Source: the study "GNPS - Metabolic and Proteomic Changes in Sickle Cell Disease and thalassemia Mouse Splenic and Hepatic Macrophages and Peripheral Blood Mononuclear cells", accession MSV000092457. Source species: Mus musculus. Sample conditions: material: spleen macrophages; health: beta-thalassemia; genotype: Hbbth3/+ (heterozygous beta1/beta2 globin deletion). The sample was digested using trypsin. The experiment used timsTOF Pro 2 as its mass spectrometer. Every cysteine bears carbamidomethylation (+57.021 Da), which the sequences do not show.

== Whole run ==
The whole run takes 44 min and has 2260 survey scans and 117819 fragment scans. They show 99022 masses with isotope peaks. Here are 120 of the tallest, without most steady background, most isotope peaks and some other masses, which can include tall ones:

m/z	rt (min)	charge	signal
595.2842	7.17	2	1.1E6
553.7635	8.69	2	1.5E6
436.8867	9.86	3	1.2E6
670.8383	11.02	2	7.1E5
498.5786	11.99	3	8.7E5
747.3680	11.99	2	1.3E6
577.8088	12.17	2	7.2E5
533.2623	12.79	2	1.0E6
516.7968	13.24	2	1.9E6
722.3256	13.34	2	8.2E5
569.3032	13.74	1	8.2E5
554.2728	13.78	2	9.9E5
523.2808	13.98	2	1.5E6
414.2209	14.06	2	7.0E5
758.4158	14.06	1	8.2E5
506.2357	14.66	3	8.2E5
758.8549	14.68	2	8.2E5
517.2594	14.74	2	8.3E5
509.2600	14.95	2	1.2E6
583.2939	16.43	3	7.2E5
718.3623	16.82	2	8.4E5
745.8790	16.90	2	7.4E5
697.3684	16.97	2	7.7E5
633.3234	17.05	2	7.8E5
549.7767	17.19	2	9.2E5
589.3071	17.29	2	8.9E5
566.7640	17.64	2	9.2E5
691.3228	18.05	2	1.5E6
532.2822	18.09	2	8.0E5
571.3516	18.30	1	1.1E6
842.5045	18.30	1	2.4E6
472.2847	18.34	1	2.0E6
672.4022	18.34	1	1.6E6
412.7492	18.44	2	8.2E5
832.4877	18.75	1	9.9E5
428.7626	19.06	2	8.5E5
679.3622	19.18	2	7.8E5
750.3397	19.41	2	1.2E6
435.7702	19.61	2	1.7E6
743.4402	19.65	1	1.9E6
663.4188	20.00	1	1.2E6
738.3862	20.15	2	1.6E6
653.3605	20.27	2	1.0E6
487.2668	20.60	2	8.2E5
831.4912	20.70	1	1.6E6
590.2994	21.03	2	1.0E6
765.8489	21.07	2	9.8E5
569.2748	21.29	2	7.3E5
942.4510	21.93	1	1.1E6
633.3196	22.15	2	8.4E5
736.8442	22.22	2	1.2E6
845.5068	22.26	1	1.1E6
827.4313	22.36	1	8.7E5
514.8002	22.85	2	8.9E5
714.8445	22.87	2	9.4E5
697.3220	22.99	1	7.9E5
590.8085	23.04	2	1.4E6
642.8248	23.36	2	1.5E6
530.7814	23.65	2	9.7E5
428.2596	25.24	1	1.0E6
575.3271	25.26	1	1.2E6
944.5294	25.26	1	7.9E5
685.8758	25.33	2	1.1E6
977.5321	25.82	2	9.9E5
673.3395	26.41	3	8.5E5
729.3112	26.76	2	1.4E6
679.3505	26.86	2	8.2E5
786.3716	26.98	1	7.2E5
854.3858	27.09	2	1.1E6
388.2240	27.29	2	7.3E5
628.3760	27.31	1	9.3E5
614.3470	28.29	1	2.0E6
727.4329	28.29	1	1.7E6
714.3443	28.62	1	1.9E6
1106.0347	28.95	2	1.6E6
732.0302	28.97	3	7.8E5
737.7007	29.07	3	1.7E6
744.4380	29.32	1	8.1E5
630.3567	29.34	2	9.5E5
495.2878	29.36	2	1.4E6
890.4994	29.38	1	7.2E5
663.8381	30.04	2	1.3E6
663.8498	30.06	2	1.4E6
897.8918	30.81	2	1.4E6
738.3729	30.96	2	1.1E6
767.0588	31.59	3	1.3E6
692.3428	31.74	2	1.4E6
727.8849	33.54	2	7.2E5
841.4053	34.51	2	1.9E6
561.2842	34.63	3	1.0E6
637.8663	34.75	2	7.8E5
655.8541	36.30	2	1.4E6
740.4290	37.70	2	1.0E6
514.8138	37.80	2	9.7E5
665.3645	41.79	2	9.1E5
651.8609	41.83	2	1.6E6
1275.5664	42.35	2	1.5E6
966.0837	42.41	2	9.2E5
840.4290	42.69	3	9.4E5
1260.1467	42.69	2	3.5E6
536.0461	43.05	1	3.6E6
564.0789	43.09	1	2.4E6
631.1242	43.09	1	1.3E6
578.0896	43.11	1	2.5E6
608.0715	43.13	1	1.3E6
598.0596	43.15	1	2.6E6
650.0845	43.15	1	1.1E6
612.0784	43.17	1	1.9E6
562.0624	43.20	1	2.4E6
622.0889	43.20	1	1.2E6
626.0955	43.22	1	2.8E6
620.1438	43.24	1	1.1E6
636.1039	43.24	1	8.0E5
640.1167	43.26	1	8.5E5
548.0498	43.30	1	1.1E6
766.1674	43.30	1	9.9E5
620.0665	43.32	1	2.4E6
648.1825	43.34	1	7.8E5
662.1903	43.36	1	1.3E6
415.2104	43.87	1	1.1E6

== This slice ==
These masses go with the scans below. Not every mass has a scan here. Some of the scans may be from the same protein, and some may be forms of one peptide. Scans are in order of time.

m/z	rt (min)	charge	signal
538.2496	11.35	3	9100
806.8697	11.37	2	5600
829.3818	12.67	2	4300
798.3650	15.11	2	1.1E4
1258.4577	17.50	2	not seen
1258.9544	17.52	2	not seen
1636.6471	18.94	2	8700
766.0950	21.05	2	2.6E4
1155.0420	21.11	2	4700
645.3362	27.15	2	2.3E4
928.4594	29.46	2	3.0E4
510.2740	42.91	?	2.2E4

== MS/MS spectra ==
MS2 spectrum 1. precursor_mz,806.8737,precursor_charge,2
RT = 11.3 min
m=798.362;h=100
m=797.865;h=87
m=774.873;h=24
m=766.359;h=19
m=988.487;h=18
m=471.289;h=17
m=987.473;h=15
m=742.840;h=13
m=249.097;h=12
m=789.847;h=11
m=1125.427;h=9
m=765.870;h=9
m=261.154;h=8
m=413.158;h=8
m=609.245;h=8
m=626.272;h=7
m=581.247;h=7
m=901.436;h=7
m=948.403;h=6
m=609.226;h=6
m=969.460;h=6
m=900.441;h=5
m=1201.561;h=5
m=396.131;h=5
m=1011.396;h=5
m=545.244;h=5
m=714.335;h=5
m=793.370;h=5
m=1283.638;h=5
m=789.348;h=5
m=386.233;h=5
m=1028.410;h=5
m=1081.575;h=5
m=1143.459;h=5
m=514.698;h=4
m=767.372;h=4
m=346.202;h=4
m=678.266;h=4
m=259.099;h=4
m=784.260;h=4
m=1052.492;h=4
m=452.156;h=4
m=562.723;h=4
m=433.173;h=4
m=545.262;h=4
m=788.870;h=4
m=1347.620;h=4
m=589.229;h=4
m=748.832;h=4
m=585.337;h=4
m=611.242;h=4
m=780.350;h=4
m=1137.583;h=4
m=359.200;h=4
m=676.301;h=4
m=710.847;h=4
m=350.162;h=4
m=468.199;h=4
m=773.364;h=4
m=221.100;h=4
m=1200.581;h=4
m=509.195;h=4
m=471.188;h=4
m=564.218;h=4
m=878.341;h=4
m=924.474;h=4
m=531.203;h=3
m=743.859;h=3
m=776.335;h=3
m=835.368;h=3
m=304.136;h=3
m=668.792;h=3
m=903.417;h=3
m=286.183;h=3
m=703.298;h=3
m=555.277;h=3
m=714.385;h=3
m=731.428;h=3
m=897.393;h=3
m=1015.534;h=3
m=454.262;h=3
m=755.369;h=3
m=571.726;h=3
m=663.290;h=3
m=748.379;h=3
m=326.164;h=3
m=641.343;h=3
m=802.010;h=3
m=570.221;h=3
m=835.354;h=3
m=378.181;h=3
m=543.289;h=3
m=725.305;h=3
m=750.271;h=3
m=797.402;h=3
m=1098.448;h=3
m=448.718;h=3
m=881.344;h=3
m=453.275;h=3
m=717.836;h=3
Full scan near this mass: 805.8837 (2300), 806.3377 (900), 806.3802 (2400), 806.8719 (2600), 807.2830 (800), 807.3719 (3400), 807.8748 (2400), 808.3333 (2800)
Fragment matches: 261.154 y2, 471.289 y4, 585.337 y5, 714.385 y6, 900.441 y8, 987.473 y9, 1200.581 y11, 1347.620 y12, 742.840 y13++, 413.158 b3, 626.272 b5, 1028.410 b9, 571.726 b10++, 454.262 y4-NH3, 969.460 y9-H2O, 710.847 y13-CH4SO++, 249.097 b2-NH3, 396.131 b3-NH3, 509.195 b4-H2O, 609.245 b5-NH3, 835.368 b8-CH4SO, 881.344 b8-H2O, 1011.396 b9-NH3, 1125.427 b10-NH3, 562.723 b10-H2O++, 611.242 b11-H2O++, 725.305 b13-NH3++, 774.873 precursor-CH4SO++, 797.865 precursor-H2O++, 798.362 precursor-NH3++
ID: QHM[+15.9949]NVSGEENPLNK, probability 0.99
Source protein: Aminopeptidase B (Rnpep, Q8VCT3)

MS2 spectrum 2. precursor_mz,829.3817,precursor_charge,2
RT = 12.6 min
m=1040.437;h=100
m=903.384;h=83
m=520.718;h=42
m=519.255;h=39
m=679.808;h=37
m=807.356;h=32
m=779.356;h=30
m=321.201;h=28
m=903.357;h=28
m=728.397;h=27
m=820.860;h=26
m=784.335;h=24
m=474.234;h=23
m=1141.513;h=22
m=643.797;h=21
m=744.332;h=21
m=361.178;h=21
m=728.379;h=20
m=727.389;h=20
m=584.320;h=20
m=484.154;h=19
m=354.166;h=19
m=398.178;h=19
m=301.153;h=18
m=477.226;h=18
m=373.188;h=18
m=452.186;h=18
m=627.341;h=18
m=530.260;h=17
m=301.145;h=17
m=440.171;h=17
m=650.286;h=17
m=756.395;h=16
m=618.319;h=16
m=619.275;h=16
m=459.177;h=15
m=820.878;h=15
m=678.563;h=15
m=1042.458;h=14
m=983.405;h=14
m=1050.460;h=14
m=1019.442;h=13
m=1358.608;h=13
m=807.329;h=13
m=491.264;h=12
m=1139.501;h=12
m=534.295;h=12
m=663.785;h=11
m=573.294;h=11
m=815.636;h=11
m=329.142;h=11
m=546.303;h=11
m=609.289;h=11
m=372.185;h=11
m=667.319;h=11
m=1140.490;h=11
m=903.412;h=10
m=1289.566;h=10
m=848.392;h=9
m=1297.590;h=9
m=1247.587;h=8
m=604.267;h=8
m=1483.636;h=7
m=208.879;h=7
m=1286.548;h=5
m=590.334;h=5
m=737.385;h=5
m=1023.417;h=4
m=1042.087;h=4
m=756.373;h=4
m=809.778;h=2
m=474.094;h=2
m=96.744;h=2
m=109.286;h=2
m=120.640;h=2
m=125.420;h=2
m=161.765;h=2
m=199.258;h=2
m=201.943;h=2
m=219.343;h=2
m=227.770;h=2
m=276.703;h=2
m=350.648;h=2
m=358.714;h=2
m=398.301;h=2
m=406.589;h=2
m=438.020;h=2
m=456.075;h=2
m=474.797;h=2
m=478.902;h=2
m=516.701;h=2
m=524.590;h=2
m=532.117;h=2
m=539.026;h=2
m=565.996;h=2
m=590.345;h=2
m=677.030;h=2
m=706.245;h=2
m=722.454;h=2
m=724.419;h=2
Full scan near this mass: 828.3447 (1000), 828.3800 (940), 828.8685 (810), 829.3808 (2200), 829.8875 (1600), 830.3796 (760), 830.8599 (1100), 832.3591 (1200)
Fragment matches: 361.178 y3, 604.267 y5, 903.384 y8, 452.186 y8++, 1040.437 y9, 520.718 y9++, 1139.501 y10, 643.797 y11++, 301.153 b3, 372.185 b4, 519.255 b5, 618.319 b6, 1297.590 b12, 1483.636 b14, 459.177 y4-NH3, 1023.417 y9-NH3, 737.385 b7-H2O, 820.860 precursor-NH3++
ID: TAQAFVHPSDQDEGR, probability 0.99
Source protein: tRNA (guanine(6)-N(2))-methyltransferase THUMP3 (Thumpd3, P97770)

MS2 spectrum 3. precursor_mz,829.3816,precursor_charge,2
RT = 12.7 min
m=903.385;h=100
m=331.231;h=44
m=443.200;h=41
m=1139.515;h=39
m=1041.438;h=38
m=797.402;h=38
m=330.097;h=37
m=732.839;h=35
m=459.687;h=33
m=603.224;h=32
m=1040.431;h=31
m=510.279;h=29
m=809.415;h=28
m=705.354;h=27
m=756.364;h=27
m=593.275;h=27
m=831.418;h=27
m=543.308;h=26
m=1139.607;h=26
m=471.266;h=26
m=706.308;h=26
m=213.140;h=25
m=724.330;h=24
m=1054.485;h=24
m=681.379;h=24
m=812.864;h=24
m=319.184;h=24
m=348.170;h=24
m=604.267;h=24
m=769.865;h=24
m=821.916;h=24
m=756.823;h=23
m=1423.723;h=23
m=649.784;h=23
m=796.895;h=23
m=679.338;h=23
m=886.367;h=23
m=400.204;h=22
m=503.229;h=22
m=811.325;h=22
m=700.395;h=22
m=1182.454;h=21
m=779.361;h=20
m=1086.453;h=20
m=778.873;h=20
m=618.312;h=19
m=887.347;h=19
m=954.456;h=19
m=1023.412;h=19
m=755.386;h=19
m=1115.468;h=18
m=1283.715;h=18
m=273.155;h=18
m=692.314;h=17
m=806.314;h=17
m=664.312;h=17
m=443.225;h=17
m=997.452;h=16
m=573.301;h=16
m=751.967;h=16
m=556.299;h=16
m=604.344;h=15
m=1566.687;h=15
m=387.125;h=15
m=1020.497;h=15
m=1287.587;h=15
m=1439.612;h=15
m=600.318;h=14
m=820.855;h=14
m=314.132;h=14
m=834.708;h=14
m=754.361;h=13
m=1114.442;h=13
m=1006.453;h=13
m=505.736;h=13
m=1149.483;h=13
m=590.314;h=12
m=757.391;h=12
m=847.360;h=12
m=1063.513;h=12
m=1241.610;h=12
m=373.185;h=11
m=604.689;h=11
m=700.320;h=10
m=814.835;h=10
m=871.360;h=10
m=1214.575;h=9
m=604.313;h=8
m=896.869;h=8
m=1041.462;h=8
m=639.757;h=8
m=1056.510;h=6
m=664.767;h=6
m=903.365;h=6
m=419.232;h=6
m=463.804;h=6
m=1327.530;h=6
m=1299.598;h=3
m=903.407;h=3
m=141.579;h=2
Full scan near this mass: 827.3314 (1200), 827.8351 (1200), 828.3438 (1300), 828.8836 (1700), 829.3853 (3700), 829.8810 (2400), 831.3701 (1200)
Same precursor as scan 2 and at about the same time. Recurring here: that scan's y5, y8, y9 and y10.
Fragment matches: 604.267 y5, 806.314 y7, 903.385 y8, 1040.431 y9, 1139.515 y10, 778.873 y14++, 755.386 b7, 1054.485 b10, 886.367 y8-NH3, 1023.412 y9-NH3, 769.865 y14-H2O++, 600.318 b6-H2O, 273.155 a3, 820.855 precursor-NH3++, 1041.438 y9 13C
ID: TAQAFVHPSDQDEGR, probability 0.90
Source protein: tRNA (guanine(6)-N(2))-methyltransferase THUMP3 (Thumpd3, P97770)

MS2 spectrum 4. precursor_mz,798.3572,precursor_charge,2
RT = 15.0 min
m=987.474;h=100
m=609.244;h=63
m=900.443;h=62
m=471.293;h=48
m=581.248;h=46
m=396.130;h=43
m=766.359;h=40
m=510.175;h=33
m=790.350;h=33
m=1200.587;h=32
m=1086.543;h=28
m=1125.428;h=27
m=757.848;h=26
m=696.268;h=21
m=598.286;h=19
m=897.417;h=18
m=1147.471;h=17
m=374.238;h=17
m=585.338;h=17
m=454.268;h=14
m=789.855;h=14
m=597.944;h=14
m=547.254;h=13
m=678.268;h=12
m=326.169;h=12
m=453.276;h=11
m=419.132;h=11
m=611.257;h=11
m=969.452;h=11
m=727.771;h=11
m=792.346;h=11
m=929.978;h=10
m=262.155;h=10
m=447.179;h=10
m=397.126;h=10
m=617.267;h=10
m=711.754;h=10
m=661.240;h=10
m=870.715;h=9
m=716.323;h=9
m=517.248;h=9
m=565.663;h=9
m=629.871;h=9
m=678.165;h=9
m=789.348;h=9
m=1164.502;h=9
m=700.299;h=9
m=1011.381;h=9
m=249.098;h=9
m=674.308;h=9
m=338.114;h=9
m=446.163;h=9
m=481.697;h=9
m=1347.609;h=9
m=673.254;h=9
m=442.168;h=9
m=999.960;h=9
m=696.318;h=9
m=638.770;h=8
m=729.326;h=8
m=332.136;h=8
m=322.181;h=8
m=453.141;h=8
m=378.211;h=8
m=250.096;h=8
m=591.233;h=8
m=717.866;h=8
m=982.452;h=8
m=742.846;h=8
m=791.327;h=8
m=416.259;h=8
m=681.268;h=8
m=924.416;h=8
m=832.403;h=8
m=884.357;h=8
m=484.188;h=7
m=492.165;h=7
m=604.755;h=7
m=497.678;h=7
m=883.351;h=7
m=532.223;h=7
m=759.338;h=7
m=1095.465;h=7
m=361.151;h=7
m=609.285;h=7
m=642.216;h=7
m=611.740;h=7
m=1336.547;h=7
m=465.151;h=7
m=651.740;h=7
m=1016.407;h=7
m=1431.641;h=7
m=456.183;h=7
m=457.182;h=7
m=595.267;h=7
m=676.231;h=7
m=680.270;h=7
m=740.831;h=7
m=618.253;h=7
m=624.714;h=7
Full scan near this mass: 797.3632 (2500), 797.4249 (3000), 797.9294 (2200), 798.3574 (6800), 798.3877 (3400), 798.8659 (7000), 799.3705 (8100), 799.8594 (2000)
Relative to scan 1, this peptide measures about 17.03 Da lighter. Recurring here: that scan's y4, y5, y8, y9, y11, y12 and y13++. Moved by the same mass: that scan's b3 to 396.130, b5 to 609.244, b9 to 1011.381.
Fragment matches: 374.238 y3, 471.293 y4, 585.338 y5, 900.443 y8, 987.474 y9, 1086.543 y10, 1200.587 y11, 1347.609 y12, 674.308 y12++, 742.846 y13++, 249.098 b2, 396.130 b3, 510.175 b4, 609.244 b5, 696.268 b6, 1011.381 b9, 1125.428 b10, 611.740 b11++, 454.268 y4-NH3, 969.452 y9-H2O, 332.136 b3-CH4SO, 492.165 b4-H2O, 591.233 b5-H2O, 678.268 b6-H2O, 497.678 b9-NH3++, 581.248 a5, 766.359 precursor-CH4SO++, 789.348 precursor-H2O++, 789.855 precursor-NH3++, 361.151 internal M[+15.9949]NV
ID: [-17.0265]-QHM[+15.9949]NVSGEENPLNK, probability 0.99
Source protein: Aminopeptidase B (Rnpep, Q8VCT3)

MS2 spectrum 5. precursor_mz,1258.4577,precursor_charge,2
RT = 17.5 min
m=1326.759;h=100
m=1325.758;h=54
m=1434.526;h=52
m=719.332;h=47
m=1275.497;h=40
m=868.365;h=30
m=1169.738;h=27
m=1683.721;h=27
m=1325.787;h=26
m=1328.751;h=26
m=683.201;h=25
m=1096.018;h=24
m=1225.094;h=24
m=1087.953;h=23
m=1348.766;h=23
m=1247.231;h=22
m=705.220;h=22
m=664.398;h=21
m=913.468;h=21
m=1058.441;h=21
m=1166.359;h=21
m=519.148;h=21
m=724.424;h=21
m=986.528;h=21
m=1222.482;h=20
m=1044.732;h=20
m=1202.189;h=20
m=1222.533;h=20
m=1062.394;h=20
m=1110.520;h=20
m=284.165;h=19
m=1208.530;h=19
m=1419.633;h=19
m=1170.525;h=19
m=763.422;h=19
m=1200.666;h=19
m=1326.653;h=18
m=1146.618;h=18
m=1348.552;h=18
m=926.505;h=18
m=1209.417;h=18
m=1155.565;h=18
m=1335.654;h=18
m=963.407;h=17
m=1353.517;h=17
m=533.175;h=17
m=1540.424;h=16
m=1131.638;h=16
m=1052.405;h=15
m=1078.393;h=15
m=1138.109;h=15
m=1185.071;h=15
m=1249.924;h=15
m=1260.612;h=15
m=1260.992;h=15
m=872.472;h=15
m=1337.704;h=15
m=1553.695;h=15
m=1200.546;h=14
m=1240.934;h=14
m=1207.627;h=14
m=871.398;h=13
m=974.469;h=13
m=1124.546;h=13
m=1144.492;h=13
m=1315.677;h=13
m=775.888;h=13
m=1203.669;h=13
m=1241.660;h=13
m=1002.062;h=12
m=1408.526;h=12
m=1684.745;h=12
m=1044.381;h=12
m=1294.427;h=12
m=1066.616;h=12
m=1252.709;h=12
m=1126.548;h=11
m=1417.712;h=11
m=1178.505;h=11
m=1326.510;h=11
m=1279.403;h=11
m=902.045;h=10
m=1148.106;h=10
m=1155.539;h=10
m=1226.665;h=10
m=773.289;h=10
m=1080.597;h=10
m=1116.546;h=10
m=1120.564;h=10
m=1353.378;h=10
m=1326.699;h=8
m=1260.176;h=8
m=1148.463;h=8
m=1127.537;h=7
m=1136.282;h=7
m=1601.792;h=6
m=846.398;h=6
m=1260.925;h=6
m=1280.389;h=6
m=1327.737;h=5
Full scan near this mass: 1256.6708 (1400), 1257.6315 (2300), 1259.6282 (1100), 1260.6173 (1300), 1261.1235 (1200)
Fragment matches: 719.332 y6, 963.407 y8, 1222.482 y11, 533.175 b4, 705.220 b6, 1294.427 b11, 1148.463 y10-NH3, 1249.924 precursor-NH3++
ID: WACDGDADCQDGSDEDPVSCEK, probability 0.60
Source protein: Sortilin-related receptor (Sorl1, O88307), if the peptide is right

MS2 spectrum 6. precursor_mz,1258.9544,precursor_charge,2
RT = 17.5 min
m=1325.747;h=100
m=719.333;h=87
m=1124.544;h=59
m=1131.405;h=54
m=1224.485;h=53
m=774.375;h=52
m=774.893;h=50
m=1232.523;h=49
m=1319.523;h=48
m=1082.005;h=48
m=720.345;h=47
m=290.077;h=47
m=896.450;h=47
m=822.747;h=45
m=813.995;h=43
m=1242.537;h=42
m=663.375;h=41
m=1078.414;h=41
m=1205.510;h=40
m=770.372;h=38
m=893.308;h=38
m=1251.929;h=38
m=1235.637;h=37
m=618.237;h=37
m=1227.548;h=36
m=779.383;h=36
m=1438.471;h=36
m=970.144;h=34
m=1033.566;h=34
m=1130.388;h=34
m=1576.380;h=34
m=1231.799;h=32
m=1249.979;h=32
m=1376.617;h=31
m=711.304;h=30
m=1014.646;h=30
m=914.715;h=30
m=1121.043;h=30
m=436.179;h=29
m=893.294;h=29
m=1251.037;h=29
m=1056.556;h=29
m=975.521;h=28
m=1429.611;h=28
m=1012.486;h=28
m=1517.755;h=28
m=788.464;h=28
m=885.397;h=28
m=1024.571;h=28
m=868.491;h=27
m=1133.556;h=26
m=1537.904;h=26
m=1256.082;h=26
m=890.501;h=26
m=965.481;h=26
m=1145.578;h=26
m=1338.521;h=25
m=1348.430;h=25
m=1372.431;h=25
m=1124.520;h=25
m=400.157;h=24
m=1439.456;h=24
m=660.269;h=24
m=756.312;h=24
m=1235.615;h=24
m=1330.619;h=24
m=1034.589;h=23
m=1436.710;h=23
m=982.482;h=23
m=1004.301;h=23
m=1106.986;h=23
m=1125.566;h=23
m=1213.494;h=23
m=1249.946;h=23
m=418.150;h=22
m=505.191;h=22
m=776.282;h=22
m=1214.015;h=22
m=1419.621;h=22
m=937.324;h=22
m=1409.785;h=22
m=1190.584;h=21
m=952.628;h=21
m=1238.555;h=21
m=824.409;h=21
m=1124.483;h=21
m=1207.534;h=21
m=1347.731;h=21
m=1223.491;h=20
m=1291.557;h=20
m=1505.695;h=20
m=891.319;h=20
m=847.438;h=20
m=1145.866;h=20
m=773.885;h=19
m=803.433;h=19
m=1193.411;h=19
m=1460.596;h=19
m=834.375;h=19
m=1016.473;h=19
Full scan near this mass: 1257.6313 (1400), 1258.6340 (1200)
Fragment matches: 436.179 y3, 719.333 y6, 834.375 y7, 1078.414 y9, 418.150 b3, 1438.471 b13, 1319.523 y12-H2O, 660.269 y12-H2O++, 1249.946 precursor-NH3++
ID: WACDGDADCQDGSDEDPVSCEK as its M+1 isotope, probability 0.50
Source protein: Sortilin-related receptor (Sorl1, O88307), if the peptide is right

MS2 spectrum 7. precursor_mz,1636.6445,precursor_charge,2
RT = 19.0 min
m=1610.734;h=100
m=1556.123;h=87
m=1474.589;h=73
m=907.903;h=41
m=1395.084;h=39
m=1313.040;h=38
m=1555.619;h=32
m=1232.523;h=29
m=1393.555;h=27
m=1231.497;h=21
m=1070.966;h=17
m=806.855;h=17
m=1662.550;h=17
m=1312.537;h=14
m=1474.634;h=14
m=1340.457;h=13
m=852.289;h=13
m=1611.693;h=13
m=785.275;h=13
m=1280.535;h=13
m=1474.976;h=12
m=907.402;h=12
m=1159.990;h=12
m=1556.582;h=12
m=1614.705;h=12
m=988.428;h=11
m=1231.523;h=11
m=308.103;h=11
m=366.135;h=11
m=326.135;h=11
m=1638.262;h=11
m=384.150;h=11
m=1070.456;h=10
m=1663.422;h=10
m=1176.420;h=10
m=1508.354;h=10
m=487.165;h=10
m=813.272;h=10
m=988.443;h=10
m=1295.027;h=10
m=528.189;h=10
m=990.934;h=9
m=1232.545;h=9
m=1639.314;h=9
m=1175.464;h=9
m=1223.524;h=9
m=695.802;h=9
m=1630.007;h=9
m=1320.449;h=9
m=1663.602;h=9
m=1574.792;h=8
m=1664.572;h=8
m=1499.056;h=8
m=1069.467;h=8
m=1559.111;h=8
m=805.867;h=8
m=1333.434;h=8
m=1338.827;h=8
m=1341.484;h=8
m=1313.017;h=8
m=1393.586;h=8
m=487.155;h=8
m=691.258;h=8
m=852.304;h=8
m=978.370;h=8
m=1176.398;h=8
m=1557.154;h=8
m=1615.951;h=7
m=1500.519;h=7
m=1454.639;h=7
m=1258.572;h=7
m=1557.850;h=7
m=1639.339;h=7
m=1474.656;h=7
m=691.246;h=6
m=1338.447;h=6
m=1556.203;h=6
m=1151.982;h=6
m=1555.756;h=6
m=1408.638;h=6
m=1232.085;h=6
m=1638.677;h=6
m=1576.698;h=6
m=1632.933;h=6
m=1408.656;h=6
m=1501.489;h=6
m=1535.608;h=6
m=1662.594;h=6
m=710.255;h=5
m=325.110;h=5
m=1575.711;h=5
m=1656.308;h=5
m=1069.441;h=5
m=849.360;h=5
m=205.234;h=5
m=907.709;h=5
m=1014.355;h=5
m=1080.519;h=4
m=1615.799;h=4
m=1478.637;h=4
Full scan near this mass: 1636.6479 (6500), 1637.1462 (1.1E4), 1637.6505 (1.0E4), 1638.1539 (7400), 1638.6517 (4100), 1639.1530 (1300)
Fragment matches: no assignments
ID: unassigned

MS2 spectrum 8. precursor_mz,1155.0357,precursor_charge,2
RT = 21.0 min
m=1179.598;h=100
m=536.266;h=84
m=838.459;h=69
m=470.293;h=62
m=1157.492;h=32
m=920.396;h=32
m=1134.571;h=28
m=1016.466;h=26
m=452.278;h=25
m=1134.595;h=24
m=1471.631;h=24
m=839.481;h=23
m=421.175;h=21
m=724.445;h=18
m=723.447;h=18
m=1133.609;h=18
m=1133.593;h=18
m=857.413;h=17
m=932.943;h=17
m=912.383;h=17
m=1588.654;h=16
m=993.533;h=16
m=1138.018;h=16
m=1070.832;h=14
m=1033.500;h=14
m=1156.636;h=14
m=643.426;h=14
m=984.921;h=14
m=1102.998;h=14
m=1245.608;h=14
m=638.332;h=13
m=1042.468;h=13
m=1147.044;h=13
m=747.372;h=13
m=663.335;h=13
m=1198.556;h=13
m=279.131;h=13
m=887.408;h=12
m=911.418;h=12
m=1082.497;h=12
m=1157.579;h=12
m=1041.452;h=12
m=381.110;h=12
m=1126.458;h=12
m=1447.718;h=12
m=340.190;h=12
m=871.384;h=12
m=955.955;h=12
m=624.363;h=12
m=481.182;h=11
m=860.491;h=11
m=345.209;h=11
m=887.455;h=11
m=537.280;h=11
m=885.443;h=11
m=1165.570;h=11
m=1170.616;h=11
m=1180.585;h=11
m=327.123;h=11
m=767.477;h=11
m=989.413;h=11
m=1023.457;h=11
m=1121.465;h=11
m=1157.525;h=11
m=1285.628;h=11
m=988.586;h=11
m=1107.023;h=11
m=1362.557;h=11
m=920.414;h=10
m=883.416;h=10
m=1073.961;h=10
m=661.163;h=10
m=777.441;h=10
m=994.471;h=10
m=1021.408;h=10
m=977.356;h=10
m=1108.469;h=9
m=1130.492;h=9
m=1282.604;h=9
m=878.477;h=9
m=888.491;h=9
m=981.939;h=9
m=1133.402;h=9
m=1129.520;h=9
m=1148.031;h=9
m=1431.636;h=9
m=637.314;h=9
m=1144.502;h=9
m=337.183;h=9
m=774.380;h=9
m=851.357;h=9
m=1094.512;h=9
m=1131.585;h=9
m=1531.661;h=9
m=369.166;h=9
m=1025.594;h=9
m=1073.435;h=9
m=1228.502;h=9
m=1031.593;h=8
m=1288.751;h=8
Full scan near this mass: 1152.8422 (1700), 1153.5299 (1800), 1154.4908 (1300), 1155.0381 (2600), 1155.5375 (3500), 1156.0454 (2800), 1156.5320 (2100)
Fragment matches: 536.266 y4, 637.314 y5, 1144.502 y9, 1471.631 y12, 920.396 y16++, 984.921 y17++, 1041.452 y18++, 470.293 b4, 624.363 b6, 723.447 b7, 838.459 b8, 1165.570 b11, 887.408 b16++, 452.278 b4-H2O, 1033.500 b10-NH3
ID: VKIEPGVDPDDTYNETPYEK, probability 0.90
Source protein: Aminopeptidase B (Rnpep, Q8VCT3)

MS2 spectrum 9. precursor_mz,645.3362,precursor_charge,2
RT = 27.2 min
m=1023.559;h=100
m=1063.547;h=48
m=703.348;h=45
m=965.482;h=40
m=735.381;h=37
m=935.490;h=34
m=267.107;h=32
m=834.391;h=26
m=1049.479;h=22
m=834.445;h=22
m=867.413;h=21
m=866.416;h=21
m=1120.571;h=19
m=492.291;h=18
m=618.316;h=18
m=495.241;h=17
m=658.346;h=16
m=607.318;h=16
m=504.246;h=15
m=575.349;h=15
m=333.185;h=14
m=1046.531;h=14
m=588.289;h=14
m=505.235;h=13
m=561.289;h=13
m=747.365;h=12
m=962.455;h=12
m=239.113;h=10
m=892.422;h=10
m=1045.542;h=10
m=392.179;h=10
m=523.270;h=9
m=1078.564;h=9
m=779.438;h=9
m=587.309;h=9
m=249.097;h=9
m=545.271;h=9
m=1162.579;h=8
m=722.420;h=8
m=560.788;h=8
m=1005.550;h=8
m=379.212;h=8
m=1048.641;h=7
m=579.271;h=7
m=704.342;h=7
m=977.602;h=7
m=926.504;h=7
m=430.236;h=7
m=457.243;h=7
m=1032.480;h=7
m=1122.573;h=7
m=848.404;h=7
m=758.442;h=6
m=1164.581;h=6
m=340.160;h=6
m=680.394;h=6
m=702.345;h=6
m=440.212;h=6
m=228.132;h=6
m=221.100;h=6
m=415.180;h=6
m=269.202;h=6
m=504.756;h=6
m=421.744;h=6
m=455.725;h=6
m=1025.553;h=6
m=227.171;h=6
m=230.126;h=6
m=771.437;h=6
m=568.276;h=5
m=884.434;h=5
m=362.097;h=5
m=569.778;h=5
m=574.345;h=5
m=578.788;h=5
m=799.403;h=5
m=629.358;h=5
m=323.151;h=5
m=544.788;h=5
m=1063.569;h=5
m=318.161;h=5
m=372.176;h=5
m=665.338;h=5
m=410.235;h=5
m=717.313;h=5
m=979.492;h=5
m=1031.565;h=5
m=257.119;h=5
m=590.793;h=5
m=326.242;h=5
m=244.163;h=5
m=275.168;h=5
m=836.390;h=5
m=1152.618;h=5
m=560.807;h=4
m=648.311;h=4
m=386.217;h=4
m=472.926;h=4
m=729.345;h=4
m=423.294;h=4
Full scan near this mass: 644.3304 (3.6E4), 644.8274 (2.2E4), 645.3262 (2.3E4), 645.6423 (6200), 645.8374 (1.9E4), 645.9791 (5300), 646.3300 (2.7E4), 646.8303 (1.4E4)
Fragment matches: 575.349 y5, 722.420 y6, 779.438 y7, 926.504 y8, 1023.559 y9, 267.107 b2, 1005.550 y9-H2O, 249.097 b2-H2O, 239.113 a2
ID: HEPFGFSTVLR, probability 0.99
Source protein: Sortilin-related receptor (Sorl1, O88307)
Probable second peptide in the scan: VQQTVQDLFGR/2 at m/z 645.84, with 228.132 b2, 492.291 y4, 607.318 y5, 834.445 y7, 935.490 y8, 1063.547 y9

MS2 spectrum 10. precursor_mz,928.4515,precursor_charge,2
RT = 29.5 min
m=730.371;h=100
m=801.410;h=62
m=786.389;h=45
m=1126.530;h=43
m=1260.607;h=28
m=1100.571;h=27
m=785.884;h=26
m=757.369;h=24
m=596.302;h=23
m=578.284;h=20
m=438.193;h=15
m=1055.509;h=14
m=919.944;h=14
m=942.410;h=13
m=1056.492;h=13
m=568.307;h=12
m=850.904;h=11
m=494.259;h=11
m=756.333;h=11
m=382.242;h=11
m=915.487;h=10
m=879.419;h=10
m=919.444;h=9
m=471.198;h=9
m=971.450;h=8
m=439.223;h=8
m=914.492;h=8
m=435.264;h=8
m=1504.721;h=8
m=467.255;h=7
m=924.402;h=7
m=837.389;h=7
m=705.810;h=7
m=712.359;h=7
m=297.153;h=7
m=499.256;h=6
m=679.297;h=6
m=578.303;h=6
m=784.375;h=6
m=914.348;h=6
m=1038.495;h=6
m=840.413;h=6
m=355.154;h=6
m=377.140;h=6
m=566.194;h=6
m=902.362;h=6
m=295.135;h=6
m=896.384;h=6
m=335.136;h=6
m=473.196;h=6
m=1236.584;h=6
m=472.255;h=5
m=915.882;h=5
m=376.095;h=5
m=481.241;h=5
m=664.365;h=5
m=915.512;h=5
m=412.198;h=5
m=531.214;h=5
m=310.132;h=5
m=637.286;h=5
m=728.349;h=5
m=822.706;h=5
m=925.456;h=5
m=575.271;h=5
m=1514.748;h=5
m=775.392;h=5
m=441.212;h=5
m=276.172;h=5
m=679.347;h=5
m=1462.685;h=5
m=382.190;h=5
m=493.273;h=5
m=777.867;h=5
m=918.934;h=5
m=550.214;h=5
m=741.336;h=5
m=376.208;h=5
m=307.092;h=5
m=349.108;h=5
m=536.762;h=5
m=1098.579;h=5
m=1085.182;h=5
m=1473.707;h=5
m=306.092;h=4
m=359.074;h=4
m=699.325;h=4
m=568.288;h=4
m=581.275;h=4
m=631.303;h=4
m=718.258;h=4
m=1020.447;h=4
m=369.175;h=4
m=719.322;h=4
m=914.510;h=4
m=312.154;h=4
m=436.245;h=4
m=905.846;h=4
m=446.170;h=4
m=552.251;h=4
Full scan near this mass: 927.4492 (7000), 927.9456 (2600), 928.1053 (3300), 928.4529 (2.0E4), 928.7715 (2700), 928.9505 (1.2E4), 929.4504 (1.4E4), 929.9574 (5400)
Fragment matches: 730.371 y7, 801.410 y8, 914.492 y9, 1100.571 y10, 1260.607 y11, 757.369 y14++, 785.884 y15++, 596.302 b7, 756.333 b8, 942.410 b9, 1126.530 b11, 712.359 y7-H2O, 784.375 y8-NH3, 578.284 b7-H2O, 924.402 b9-H2O, 1462.685 b14-H2O, 568.307 a7, 919.444 precursor-H2O++, 919.944 precursor-NH3++, 786.389 y15++ 13C
ID: VGEGPGVCWLAPEQTAGK, probability 0.90
Source protein: Aminopeptidase B (Rnpep, Q8VCT3)

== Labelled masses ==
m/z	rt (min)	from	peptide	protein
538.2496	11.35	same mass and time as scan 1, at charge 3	QHM[+15.9949]NVSGEENPLNK	Rnpep
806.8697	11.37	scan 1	QHM[+15.9949]NVSGEENPLNK	Rnpep
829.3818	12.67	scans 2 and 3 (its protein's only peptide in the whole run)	TAQAFVHPSDQDEGR	Thumpd3 (rests on one peptide)
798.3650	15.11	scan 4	[-17.0265]-QHM[+15.9949]NVSGEENPLNK	Rnpep
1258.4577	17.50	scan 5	WACDGDADCQDGSDEDPVSCEK (uncertain)	Sorl1, if the peptide is right
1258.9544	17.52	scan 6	WACDGDADCQDGSDEDPVSCEK as its M+1 isotope (uncertain)	Sorl1, if the peptide is right
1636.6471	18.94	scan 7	unassigned	-
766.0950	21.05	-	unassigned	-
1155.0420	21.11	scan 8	VKIEPGVDPDDTYNETPYEK	Rnpep
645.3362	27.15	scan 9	HEPFGFSTVLR	Sorl1
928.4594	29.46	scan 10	VGEGPGVCWLAPEQTAGK	Rnpep
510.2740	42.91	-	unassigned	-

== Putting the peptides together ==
- Scans 1, 4, 8 and 10: 3 peptides of Aminopeptidase B (Rnpep, Q8VCT3). These scans cover residues 144-161, 381-394 and 397-416 of its 650 residues.